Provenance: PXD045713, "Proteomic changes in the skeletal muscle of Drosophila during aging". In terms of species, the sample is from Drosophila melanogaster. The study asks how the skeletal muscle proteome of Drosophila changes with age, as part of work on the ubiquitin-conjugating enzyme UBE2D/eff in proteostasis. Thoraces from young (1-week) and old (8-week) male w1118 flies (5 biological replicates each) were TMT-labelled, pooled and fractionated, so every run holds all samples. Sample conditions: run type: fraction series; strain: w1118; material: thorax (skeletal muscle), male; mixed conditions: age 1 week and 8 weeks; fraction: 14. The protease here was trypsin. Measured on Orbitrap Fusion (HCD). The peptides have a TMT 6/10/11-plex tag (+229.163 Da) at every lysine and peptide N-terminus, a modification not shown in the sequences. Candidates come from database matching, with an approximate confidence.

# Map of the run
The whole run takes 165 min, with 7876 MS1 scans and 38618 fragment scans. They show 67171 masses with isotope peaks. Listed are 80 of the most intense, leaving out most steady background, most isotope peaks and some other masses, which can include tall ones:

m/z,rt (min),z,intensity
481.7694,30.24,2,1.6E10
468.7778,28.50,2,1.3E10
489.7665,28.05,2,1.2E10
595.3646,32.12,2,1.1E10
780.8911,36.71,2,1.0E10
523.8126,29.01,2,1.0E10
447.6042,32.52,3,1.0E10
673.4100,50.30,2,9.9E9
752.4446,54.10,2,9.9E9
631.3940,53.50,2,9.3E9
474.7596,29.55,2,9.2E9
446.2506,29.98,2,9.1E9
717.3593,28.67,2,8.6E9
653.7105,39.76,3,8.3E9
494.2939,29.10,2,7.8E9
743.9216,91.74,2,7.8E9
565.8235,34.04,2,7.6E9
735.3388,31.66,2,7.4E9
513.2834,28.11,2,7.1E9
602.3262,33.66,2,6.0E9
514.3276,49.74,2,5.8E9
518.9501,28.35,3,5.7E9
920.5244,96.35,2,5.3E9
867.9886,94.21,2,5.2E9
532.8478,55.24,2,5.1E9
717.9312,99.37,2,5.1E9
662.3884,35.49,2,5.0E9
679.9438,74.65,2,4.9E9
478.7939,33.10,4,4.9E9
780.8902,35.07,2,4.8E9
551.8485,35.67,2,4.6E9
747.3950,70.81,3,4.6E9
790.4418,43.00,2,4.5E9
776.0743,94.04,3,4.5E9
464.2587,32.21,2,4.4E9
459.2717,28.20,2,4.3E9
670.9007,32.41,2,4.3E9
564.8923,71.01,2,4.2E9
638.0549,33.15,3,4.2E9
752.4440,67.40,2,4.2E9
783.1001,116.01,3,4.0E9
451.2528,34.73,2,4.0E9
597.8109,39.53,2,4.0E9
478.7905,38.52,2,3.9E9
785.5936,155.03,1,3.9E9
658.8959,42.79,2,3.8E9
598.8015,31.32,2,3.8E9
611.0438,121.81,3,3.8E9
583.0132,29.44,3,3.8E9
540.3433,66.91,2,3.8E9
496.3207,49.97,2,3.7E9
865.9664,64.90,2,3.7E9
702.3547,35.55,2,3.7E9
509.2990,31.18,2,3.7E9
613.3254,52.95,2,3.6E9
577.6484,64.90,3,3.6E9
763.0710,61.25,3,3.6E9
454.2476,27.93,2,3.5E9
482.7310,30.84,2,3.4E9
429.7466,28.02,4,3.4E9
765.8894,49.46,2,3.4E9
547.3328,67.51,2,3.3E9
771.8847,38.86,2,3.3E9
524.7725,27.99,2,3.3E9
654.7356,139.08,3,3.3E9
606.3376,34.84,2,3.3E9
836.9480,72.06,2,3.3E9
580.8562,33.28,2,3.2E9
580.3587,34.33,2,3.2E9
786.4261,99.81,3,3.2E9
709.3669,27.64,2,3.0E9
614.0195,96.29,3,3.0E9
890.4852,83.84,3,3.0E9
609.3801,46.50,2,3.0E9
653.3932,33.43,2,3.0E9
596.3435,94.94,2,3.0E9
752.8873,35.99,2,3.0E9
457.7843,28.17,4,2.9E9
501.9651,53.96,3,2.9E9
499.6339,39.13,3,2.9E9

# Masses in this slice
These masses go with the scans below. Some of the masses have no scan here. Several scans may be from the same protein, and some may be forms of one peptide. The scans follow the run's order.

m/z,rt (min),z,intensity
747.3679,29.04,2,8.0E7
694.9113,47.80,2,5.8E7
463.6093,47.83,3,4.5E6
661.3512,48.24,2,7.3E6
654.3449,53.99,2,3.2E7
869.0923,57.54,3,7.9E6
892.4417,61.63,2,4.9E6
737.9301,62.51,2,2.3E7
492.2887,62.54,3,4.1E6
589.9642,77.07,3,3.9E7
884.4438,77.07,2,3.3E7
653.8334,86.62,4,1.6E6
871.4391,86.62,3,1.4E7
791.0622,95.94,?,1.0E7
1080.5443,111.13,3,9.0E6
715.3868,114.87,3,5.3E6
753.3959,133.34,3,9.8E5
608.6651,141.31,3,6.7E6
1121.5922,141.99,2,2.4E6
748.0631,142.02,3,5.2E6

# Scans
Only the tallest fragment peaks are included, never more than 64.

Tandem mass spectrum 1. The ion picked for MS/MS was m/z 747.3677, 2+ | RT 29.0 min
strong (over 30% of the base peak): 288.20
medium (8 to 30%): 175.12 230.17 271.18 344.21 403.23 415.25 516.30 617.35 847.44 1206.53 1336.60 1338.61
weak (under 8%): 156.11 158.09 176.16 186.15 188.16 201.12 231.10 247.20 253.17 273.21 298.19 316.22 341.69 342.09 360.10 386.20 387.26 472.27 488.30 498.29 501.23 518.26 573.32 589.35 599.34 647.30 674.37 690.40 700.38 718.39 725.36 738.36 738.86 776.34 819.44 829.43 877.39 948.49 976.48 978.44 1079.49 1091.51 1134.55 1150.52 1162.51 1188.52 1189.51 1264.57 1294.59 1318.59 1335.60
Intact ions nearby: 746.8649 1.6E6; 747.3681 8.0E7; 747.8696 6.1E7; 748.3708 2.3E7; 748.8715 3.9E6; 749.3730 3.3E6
Top candidate: NATTTEEDDLR
Confidence: confident
Fragment ions:
mz,ion
158.09,y1-NH3+
175.12,y1+
230.17,tag ion
231.10,TE internal
271.18,y2-NH3+
288.20,y2+
316.22,a1+
342.09,EDD-H2O internal
344.21,b1+
360.10,EDD internal
386.20,y3-NH3+
387.26,a2+
403.23,y3+
415.25,b2+
488.30,a3+
498.29,b3-H2O+
501.23,y4-NH3+
516.30,b3+
518.26,y4+
589.35,a4+
599.34,b4-H2O+
617.35,b4+
647.30,y5+
690.40,a5+
700.38,b5-H2O+
718.39,b5+
738.36,precursor-H2O++
738.86,precursor-NH3++
776.34,y6+
819.44,a6+
829.43,b6-H2O+
847.44,b6+
877.39,y7+
948.49,a7+
976.48,b7+
978.44,y8+
1079.49,y9+
1091.51,b8+
1150.52,y10+
1188.52,b9-H2O+
1189.51,b9-NH3+
1206.53,b9+

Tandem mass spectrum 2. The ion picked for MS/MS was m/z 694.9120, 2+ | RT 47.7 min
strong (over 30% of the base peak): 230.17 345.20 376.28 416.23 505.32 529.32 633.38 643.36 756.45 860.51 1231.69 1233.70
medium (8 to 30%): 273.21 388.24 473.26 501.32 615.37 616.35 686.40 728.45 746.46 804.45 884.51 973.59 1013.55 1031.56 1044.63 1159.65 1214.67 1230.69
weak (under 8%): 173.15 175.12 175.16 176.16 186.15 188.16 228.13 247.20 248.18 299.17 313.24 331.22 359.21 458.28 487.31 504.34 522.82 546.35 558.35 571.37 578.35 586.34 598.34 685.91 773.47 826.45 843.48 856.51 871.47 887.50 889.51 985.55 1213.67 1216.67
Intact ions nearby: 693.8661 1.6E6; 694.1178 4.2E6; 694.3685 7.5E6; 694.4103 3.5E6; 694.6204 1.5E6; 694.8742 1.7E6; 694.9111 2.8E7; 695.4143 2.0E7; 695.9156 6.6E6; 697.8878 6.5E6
Top candidate: DALNLQEK
Confidence: confident
Fragment ions:
mz,ion
228.13,LN internal
230.17,tag ion
299.17,ALN internal
345.20,b1+
376.28,y1+
388.24,a2+
416.23,b2+
487.31,y2-H2O+
501.32,a3+
505.32,y2+
522.82,y7++
529.32,b3+
615.37,y3-H2O+
616.35,y3-NH3+
633.38,y3+
643.36,b4+
685.91,precursor-H2O++
686.40,precursor-NH3++
728.45,y4-H2O+
746.46,y4+
756.45,b5+
843.48,y5-NH3+
856.51,a6+
860.51,y5+
884.51,b6+
973.59,y6+
985.55,a7+
1013.55,b7+
1044.63,y7+

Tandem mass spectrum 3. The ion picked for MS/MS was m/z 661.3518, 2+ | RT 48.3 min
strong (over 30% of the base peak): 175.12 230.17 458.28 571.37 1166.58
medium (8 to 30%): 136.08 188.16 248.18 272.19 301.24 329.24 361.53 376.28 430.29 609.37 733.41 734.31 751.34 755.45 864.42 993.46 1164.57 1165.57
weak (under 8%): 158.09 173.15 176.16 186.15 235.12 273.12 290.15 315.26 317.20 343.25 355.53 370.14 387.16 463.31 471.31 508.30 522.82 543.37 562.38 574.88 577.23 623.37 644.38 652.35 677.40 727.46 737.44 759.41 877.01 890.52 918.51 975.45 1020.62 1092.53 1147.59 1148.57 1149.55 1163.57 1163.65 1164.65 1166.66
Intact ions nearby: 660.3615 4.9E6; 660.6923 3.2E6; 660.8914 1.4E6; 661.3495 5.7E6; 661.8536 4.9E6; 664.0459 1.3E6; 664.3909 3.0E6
Top candidate: VELPSYNDR
Confidence: confident
Fragment ions:
mz,ion
136.08,imm Y
158.09,y1-NH3+
175.12,y1+
230.17,tag ion
273.12,y2-NH3+
290.15,y2+
301.24,a1+
329.24,b1+
387.16,y3-NH3+
430.29,a2+
458.28,b2+
543.37,a3+
571.37,b3+
577.23,PSYND internal
652.35,precursor-H2O++
727.46,a5+
734.31,y6-NH3+
737.44,b5-H2O+
751.34,y6+
755.45,b5+
864.42,y7+
890.52,a6+
918.51,b6+
975.45,y8-H2O+
993.46,y8+
1147.59,b8+
Likely co-fragmented peptide: SIVDDVSK, charge 2, m/z 660.89; its peaks: y1+ 376.28, y2+ 463.31, y3+ 562.38, b4+ 644.38, y4+ 677.40, b5+ 759.41

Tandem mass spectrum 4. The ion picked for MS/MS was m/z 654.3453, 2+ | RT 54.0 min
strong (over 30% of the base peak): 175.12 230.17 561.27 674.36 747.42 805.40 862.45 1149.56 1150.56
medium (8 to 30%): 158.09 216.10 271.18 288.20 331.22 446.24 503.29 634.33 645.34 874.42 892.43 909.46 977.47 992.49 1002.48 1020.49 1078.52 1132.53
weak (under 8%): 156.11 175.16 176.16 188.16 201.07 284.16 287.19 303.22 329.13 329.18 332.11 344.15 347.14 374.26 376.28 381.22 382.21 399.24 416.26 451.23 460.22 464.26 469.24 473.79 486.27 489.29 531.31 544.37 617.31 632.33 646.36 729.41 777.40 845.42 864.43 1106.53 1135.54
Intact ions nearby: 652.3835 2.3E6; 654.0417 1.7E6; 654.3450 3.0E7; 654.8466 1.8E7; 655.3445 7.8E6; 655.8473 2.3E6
Top candidate: TDDIMSQLR
Confidence: confident
Fragment ions:
mz,ion
158.09,y1-NH3+
175.12,y1+
216.10,SQ internal
230.17,tag ion
271.18,y2-NH3+
288.20,y2+
303.22,a1+
329.13,MSQ-H2O internal
329.18,SQL internal
331.22,b1+
344.15,DDI internal
347.14,MSQ internal
399.24,y3-NH3+
416.26,y3+
446.24,b2+
460.22,IMSQ internal
486.27,y4-NH3+
503.29,y4+
561.27,b3+
617.31,y5-NH3+
634.33,y5+
645.34,precursor-H2O++
646.36,a4+
674.36,b4+
729.41,y6-H2O+
747.42,y6+
777.40,a5+
805.40,b5+
845.42,y7-NH3+
862.45,y7+
864.43,a6+
874.42,b6-H2O+
892.43,b6+
977.47,y8+
992.49,a7+
1002.48,b7-H2O+
1020.49,b7+

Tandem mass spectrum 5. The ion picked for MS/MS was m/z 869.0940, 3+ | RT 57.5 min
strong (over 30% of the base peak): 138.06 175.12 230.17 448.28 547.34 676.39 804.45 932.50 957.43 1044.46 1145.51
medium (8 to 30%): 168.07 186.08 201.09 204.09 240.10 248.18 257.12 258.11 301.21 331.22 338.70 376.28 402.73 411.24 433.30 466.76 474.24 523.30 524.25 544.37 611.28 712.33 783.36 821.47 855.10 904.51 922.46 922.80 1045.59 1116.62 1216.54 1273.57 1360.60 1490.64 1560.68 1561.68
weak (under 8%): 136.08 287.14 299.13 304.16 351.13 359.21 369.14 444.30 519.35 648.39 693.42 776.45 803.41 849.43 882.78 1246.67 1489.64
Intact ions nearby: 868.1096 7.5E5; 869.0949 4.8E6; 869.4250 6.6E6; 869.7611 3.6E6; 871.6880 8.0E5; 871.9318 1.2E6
Top candidate: AFVEQQIAESGATSSSATSGYER
Confidence: confident
Fragment ions:
mz,ion
136.08,imm Y
175.12,y1+
201.09,AE internal
230.17,tag ion
240.10,EQ-H2O internal
257.12,QQ internal
258.11,EQ internal
287.14,y2-NH3+
301.21,b1+
304.16,y2+
448.28,b2+
519.35,a3+
524.25,y4+
547.34,b3+
611.28,y5+
648.39,a4+
676.39,b4+
712.33,y6+
776.45,a5+
783.36,y7+
804.45,b5+
904.51,a6+
932.50,b6+
957.43,y9+
1044.46,y10+
1045.59,b7+
1116.62,b8+
1145.51,y11+
1216.54,y12+
1273.57,y13+
1360.60,y14+
1489.64,y15+
1490.64,y15+ isotope
1560.68,y16+
1561.68,y16+ isotope

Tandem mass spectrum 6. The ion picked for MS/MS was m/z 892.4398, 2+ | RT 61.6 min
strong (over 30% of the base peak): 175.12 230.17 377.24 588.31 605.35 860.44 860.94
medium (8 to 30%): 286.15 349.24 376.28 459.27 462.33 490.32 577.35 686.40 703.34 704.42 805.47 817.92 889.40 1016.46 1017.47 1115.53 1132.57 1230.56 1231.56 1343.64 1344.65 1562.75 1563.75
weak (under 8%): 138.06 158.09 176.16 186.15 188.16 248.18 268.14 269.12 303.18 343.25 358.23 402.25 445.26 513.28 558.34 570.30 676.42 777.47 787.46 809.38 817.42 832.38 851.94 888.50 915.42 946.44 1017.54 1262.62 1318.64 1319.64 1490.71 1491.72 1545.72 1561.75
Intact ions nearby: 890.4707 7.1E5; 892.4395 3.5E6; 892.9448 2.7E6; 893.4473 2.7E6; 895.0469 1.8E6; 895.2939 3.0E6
Top candidate: FIDVTM(ox)EDEGVQR
Confidence: confident
Fragment ions:
mz,ion
158.09,y1-NH3+
175.12,y1+
230.17,tag ion
286.15,y2-NH3+
303.18,y2+
349.24,a1+
377.24,b1+
402.25,y3+
459.27,y4+
462.33,a2+
490.32,b2+
570.30,y5-H2O+
577.35,a3+
588.31,y5+
605.35,b3+
676.42,a4+
686.40,b4-H2O+
703.34,y6+
704.42,b4+
777.47,a5+
787.46,b5-H2O+
805.47,b5+
832.38,y7+
860.44,precursor-CH4SO++
888.50,b6-CH4SO+
915.42,y8-CH4SO+
1016.46,y9-CH4SO+
1017.47,y9-CH4SO+ isotope
1017.54,b7-CH4SO+
1115.53,y10-CH4SO+
1132.57,b8-CH4SO+
1230.56,y11-CH4SO+
1231.56,y11-CH4SO+ isotope
1318.64,b10-CH4SO+
1319.64,b10-CH4SO+ isotope
1343.64,y12-CH4SO+
1344.65,y12-CH4SO+ isotope

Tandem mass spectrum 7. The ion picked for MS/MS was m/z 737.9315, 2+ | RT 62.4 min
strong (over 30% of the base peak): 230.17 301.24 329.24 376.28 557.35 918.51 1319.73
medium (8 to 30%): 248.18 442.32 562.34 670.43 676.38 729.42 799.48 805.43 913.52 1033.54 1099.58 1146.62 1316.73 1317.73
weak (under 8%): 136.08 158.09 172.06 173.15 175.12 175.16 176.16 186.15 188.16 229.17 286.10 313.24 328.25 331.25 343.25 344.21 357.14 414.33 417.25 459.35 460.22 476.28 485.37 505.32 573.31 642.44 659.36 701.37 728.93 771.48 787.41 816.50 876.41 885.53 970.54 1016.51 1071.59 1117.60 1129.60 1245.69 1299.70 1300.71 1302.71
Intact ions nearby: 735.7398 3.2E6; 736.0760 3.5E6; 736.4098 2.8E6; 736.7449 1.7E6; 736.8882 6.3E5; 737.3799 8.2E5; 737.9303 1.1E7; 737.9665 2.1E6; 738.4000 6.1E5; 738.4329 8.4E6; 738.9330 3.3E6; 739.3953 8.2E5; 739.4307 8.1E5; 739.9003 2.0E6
Top candidate: VLDLENGEK
Confidence: confident
Fragment ions:
mz,ion
230.17,tag ion
301.24,a1+
329.24,b1+
376.28,y1+
414.33,a2+
442.32,b2+
505.32,y2+
557.35,b3+
562.34,y3+
642.44,a4+
659.36,y4-NH3+
670.43,b4+
676.38,y4+
728.93,precursor-H2O++
729.42,precursor-NH3++
771.48,a5+
787.41,y5-H2O+
799.48,b5+
805.43,y5+
885.53,a6+
913.52,b6+
918.51,y6+
970.54,b7+
1016.51,y7-NH3+
1033.54,y7+
1071.59,a8+
1099.58,b8+
1129.60,y8-NH3+
1146.62,y8+

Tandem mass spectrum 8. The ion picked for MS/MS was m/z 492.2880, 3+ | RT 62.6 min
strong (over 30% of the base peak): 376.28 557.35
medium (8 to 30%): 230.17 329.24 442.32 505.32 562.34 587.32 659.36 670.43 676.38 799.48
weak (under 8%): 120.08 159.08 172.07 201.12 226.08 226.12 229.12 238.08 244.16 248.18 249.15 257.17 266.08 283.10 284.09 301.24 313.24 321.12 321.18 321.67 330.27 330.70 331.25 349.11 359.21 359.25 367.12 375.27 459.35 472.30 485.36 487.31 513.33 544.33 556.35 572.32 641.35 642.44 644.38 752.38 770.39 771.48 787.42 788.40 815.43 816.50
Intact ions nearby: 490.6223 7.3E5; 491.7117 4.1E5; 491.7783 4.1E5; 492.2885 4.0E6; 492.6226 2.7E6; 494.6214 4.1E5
The same neutral mass as scan 7, in a different charge state and at about the same time. Recurring here: scan 7's b2+, b3+, b4+, b5+, y1+, y2+, y3+ and y4+.
Top candidate: VLDLENGEK
Confidence: confident
Fragment ions:
mz,ion
172.07,NG internal
201.12,LD-CO internal
229.12,LD internal
230.17,tag ion
244.16,y2-H2O++
301.24,a1+
329.24,b1+
359.25,y1-NH3+
376.28,y1+
442.32,b2+
487.31,y2-H2O+
505.32,y2+
544.33,y3-H2O+
557.35,b3+
562.34,y3+
642.44,a4+
659.36,y4-NH3+
670.43,b4+
676.38,y4+
771.48,a5+
787.42,y5-H2O+
788.40,y5-NH3+
799.48,b5+

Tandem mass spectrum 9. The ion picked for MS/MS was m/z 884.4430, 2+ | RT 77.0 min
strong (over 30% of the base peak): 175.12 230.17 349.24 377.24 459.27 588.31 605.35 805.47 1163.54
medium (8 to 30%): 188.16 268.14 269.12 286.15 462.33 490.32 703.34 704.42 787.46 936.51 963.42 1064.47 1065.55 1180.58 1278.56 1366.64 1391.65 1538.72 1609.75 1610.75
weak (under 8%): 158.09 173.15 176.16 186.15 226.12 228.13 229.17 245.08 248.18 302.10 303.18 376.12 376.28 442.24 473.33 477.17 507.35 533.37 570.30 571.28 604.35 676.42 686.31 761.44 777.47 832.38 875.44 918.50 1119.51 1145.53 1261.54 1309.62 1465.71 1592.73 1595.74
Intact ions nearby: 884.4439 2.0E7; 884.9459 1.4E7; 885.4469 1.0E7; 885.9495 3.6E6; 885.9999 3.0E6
Against scan 6, this peptide measures about 15.99 Da lighter. Shared peaks include that scan's b4+, b5+, y1+, y2+, y4+, y5+, y6+ and y7+.
Top candidate: FIDVTMEDEGVQR
Confidence: confident
Fragment ions:
mz,ion
158.09,y1-NH3+
175.12,y1+
228.13,VQ internal
230.17,tag ion
245.08,ED internal
286.15,y2-NH3+
302.10,DEG internal
303.18,y2+
349.24,a1+
376.12,MED internal
377.24,b1+
442.24,y4-NH3+
459.27,y4+
462.33,a2+
477.17,TMED internal
490.32,b2+
570.30,y5-H2O+
571.28,y5-NH3+
588.31,y5+
605.35,b3+
676.42,a4+
686.31,y6-NH3+
703.34,y6+
704.42,b4+
777.47,a5+
787.46,b5-H2O+
805.47,b5+
832.38,y7+
875.44,precursor-H2O++
918.50,b6-H2O+
936.51,b6+
963.42,y8+
1064.47,y9+
1065.55,b7+
1145.53,y10-H2O+
1163.54,y10+
1180.58,b8+
1261.54,y11-NH3+
1278.56,y11+
1309.62,b9+
1366.64,b10+
1391.65,y12+
1465.71,b11+

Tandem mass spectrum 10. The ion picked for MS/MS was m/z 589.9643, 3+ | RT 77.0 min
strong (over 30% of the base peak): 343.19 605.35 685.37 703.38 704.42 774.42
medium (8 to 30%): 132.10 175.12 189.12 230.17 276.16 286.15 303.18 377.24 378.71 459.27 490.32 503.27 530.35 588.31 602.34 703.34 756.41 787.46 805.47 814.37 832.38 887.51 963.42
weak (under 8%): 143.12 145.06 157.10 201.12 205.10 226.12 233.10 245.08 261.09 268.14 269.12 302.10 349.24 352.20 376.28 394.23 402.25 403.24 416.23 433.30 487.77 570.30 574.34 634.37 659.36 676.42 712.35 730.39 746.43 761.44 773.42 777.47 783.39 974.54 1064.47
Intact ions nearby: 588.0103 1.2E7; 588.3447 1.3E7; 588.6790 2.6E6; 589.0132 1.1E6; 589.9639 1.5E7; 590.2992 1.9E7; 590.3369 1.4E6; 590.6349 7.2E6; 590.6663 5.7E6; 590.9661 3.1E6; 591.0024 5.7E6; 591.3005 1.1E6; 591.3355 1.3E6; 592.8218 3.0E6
The same neutral mass as scan 9, at another charge and at about the same time. Shared peaks include scan 9's y1+, y2+, y4+, y5+, y6+, y7+, y8+ and y9+.
Top candidate: FIDVTMEDEGVQR
Confidence: confident
Fragment ions:
mz,ion
157.10,GV internal
175.12,y1+
201.12,VT internal
205.10,TM-CO internal
230.17,tag ion
233.10,TM internal
245.08,ED internal
261.09,ME internal
286.15,y2-NH3+
302.10,DEG internal
303.18,y2+
349.24,a1+
377.24,b1+
402.25,y3+
459.27,y4+
490.32,b2+
570.30,y5-H2O+
588.31,y5+
605.35,b3+
676.42,a4+
703.34,y6+
704.42,b4+
777.47,a5+
787.46,b5-H2O+
805.47,b5+
814.37,y7-H2O+
832.38,y7+
963.42,y8+
1064.47,y9+

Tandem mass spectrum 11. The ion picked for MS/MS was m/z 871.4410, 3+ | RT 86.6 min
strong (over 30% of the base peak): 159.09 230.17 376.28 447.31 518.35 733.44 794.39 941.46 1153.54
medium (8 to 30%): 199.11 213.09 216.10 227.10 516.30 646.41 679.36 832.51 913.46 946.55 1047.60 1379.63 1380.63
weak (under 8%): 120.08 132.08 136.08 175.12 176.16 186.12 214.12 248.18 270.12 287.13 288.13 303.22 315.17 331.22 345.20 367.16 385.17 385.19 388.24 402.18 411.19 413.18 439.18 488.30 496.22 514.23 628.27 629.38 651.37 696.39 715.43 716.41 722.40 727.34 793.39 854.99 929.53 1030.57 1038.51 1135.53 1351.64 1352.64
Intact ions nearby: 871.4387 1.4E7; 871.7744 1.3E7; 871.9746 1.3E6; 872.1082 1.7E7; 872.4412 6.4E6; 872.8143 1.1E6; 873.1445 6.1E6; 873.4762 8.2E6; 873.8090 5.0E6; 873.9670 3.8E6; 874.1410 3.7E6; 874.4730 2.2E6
Top candidate: TGQYDFPDPEWTNVSQAAK
Confidence: confident
Fragment ions:
mz,ion
120.08,imm F
136.08,imm Y
159.09,imm W
186.12,NV-CO internal
199.11,PE-CO internal
213.09,PD internal
214.12,NV internal
216.10,TN internal
227.10,PE internal
230.17,tag ion
270.12,WT-H2O internal
287.13,SQA internal
288.13,WT internal
303.22,a1+
315.17,TNV internal
331.22,b1+
376.28,y1+
388.24,b2+
402.18,WTN internal
413.18,PEW internal
439.18,PDPE internal
447.31,y2+
488.30,a3+
514.23,PEWT internal
516.30,b3+
518.35,y3+
628.27,PEWTN internal
629.38,y4-NH3+
646.41,y4+
651.37,a4+
679.36,b4+
715.43,y5-H2O+
716.41,y5-NH3+
727.34,PEWTNV internal
733.44,y5+
794.39,b5+
832.51,y6+
913.46,a6+
929.53,y7-NH3+
941.46,b6+
946.55,y7+
1030.57,y8-NH3+
1038.51,b7+
1047.60,y8+
1135.53,b8-H2O+
1153.54,b8+
1351.64,a10+
1352.64,a10+ isotope
1379.63,b10+
1380.63,b10+ isotope

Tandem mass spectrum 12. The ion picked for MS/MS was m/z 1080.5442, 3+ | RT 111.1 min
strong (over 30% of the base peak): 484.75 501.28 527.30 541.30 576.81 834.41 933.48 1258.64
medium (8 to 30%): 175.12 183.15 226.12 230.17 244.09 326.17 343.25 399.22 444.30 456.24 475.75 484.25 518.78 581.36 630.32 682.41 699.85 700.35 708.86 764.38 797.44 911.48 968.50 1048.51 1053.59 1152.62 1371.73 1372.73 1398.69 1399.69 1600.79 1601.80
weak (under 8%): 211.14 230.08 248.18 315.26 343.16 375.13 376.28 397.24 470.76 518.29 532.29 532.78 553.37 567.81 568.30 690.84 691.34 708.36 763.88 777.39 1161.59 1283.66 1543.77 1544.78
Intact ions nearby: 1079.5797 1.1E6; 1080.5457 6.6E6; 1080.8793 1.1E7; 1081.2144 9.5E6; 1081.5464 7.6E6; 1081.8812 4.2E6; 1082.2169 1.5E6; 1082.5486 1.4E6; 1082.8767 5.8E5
Top candidate: LTHTDNGLAMDQLGGDLPLDVGFEPQTR
Confidence: confident
Fragment ions:
mz,ion
175.12,y1+
183.15,LP-CO internal
211.14,LP internal
226.12,PQ internal
230.08,DN internal
230.17,tag ion
244.09,DQ internal
315.26,a1+
326.17,DLP internal
343.16,LGGD internal
343.25,b1+
375.13,MDQ internal
399.22,b5++
444.30,b2+
456.24,b6++
475.75,b7-H2O++
484.25,y4-NH3+
484.75,b7++
501.28,y4+
532.29,b8-H2O++
532.78,b8-NH3++
541.30,b8++
553.37,a3+
567.81,b9-H2O++
568.30,b9-NH3++
576.81,b9++
581.36,b3+
630.32,y5+
682.41,b4+
690.84,b11-H2O++
691.34,b11-NH3++
699.85,b11++
700.35,b11++ isotope
763.88,b12++
764.38,b12++ isotope
777.39,y6+
797.44,b5+
834.41,y7+
911.48,b6+
933.48,y8+
968.50,b7+
1048.51,y9+
1152.62,b9+
1161.59,y10+
1258.64,y11+
1283.66,b10+
1371.73,y12+
1372.73,y12+ isotope
1398.69,b11+
1399.69,b11+ isotope
1543.77,y14+
1544.78,y14+ isotope
1600.79,y15+
1601.80,y15+ isotope

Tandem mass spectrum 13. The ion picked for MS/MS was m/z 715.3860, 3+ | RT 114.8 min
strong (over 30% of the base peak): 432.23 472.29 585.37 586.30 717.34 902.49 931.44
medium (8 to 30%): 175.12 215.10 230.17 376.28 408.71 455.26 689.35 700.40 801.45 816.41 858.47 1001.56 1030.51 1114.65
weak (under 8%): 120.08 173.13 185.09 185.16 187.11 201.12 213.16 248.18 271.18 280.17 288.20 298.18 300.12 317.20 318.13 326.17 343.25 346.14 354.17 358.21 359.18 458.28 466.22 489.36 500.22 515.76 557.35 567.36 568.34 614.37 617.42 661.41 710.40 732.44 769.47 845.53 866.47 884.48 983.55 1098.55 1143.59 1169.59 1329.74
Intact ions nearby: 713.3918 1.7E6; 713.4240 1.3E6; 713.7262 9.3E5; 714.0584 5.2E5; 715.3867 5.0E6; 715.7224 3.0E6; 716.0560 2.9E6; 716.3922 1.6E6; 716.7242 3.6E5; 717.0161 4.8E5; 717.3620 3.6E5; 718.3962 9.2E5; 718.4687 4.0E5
Top candidate: SDPGMVDVLVTTDLPSIR
Confidence: confident
Fragment ions:
mz,ion
173.13,VT-CO internal
175.12,y1+
185.09,PS internal
185.16,VL-CO internal
187.11,VD-CO internal
201.12,VT internal
213.16,VL internal
215.10,VD internal
230.17,tag ion
271.18,y2-NH3+
280.17,LPS-H2O internal
288.20,y2+
298.18,LPS internal
300.12,TTD-H2O internal
317.20,b1+
318.13,TTD internal
326.17,DLP internal
346.14,MVD internal
358.21,y3-NH3+
432.23,b2+
455.26,y4-NH3+
472.29,y4+
500.22,PGMVD internal
567.36,y5-H2O+
568.34,y5-NH3+
585.37,y5+
586.30,b4+
689.35,a5+
700.40,y6+
717.34,b5+
801.45,y7+
816.41,b6+
884.48,y8-H2O+
902.49,y8+
931.44,b7+
983.55,y9-H2O+
1001.56,y9+
1030.51,b8+
1114.65,y10+
1143.59,b9+

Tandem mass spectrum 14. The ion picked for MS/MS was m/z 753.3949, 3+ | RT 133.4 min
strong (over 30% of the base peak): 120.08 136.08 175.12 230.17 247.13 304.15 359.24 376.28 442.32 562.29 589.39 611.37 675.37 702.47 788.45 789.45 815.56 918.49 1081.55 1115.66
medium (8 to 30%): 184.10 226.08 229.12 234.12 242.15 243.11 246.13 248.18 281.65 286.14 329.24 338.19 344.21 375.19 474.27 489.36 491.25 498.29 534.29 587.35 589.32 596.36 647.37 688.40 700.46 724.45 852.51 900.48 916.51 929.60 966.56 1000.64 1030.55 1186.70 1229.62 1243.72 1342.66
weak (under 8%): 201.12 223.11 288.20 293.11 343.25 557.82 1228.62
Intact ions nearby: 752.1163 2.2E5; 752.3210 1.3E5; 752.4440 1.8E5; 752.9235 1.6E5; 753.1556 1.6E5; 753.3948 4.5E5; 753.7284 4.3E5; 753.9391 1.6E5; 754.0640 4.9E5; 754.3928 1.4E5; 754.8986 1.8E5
Top candidate: NM(ox)ALLQNFYETTLDALR
Confidence: confident
Fragment ions:
mz,ion
120.08,imm F
136.08,imm Y
175.12,y1+
201.12,LD-CO internal
229.12,LD internal
230.17,tag ion
242.15,LQ internal
243.11,QN internal
288.20,y2+
293.11,YE internal
344.21,b1+
359.24,y3+
474.27,y4+
491.25,b2+
498.29,b3-CH4SO+
534.29,a3+
562.29,b3+
587.35,y5+
611.37,b4-CH4SO+
647.37,a4+
675.37,b4+
688.40,y6+
724.45,b5-CH4SO+
788.45,b5+
789.45,y7+
852.51,b6-CH4SO+
900.48,y8-H2O+
916.51,b6+
918.49,y8+
966.56,b7-CH4SO+
1030.55,b7+
1081.55,y9+
1228.62,y10+
1229.62,y10+ isotope
1342.66,y11+

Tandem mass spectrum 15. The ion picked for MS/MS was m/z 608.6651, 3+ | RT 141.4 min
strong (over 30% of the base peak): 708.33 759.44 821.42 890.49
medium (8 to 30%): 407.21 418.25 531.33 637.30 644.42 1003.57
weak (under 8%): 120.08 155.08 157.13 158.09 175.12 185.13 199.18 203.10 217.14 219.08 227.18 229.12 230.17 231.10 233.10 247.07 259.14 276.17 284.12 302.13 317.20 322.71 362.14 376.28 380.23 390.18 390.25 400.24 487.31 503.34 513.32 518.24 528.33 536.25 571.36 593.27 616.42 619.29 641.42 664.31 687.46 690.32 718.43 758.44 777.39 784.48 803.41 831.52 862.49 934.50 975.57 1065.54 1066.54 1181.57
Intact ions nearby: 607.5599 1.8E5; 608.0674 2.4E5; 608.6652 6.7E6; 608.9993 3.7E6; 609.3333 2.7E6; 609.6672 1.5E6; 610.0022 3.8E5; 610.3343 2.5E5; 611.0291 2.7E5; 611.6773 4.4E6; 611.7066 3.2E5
Top candidate: STIIDMILATEMTR
Confidence: confident
Fragment ions:
mz,ion
157.13,LA-CO internal
158.09,y1-NH3+
175.12,y1+
185.13,LA internal
199.18,II-CO internal
203.10,TE-CO internal
219.08,DM-CO internal
227.18,II internal
229.12,ID internal
230.17,tag ion
231.10,TE internal
233.10,MT internal
247.07,DM internal
259.14,y2-NH3+
276.17,y2+
284.12,ATE-H2O internal
302.13,ATE internal
317.20,b1+
362.14,TEM internal
390.18,y3-NH3+
390.25,a2+
400.24,b2-H2O+
407.21,y3+
418.25,b2+
503.34,a3+
513.32,b3-H2O+
518.24,y4-H2O+
531.33,b3+
536.25,y4+
616.42,a4+
619.29,y5-H2O+
637.30,y5+
644.42,b4+
690.32,y6-H2O+
708.33,y6+
759.44,b5+
803.41,y7-H2O+
821.42,y7+
862.49,a6+
890.49,b6+
934.50,y8+
975.57,a7+
1003.57,b7+
1065.54,y9+
1066.54,y9+ isotope

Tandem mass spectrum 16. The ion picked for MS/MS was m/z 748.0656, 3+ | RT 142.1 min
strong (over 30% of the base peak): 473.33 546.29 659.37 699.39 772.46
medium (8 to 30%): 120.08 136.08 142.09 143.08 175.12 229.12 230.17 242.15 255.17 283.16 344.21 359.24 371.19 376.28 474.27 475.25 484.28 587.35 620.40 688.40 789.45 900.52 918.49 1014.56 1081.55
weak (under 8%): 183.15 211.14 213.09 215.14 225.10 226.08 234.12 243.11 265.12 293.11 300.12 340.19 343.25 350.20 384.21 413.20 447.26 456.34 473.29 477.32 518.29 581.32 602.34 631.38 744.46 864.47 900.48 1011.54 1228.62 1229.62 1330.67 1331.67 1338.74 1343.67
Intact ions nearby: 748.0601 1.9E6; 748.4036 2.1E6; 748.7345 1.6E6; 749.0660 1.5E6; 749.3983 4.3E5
Relative to scan 14, this peptide measures about 15.99 Da lighter. Shared peaks include that scan's y3+, y4+, y5+, y6+, y7+, y8+, y9+ and y10+. Moved by the same mass: that scan's b2+ to 475.25, b3+ to 546.29, b4+ to 659.37, b5+ to 772.46, b6+ to 900.52.
Top candidate: NMALLQNFYETTLDALR
Confidence: confident
Fragment ions:
mz,ion
120.08,imm F
136.08,imm Y
175.12,y1+
215.14,TL internal
229.12,LD internal
230.17,tag ion
242.15,LQ internal
243.11,QN internal
265.12,YE-CO internal
293.11,YE internal
344.21,b1+
359.24,y3+
447.26,a2+
474.27,y4+
475.25,b2+
518.29,a3+
546.29,b3+
587.35,y5+
631.38,a4+
659.37,b4+
688.40,y6+
744.46,a5+
772.46,b5+
789.45,y7+
900.48,y8-H2O+
900.52,b6+
918.49,y8+
1014.56,b7+
1081.55,y9+
1228.62,y10+
1229.62,y10+ isotope

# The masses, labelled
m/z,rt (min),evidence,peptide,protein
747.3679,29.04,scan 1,NATTTEEDDLR,GH17801p (Q9VQ34)
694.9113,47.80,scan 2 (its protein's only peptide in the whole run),DALNLQEK,BAG2 (rests on one peptide)
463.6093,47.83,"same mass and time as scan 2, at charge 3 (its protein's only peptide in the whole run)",DALNLQEK,BAG2 (rests on one peptide)
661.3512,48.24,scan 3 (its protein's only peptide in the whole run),VELPSYNDR,Jon99Cii (rests on one peptide)
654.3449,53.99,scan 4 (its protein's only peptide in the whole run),TDDIMSQLR,CG14818 (rests on one peptide)
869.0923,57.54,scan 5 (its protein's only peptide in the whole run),AFVEQQIAESGATSSSATSGYER,GEO11163p1 (Q9VQZ5) (rests on one peptide)
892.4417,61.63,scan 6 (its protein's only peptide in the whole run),FIDVTM(ox)EDEGVQR,Ugt86Dd-RB (rests on one peptide)
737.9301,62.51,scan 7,VLDLENGEK,alien
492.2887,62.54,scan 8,VLDLENGEK,alien
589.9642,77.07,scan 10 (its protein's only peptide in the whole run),FIDVTMEDEGVQR,Ugt86Dd-RB (rests on one peptide)
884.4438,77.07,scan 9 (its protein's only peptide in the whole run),FIDVTMEDEGVQR,Ugt86Dd-RB (rests on one peptide)
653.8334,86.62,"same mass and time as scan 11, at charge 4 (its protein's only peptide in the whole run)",TGQYDFPDPEWTNVSQAAK,MAPk-Ak2 (rests on one peptide)
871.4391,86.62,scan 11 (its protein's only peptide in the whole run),TGQYDFPDPEWTNVSQAAK,MAPk-Ak2 (rests on one peptide)
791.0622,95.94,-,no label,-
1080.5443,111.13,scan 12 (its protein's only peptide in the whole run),LTHTDNGLAMDQLGGDLPLDVGFEPQTR,foxo (rests on one peptide)
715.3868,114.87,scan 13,SDPGMVDVLVTTDLPSIR,GH17801p (Q9VQ34)
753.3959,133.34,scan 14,NM(ox)ALLQNFYETTLDALR,alien
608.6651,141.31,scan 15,STIIDMILATEMTR,Pde8 (or a close relative)
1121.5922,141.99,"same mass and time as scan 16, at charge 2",NMALLQNFYETTLDALR,alien
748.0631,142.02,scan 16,NMALLQNFYETTLDALR,alien

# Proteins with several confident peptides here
- Scans 1 and 13: 2 peptides of GH17801p (Dmel\CG17660, Q9VQ34). These scans cover residues 25-42 and 491-501 of its 536 residues.
- Scans 7, 8, 14 and 16: 2 peptides of COP9 signalosome complex subunit 2 (alien, Q94899). These scans cover residues 57-65 and 125-141 of its 444 residues.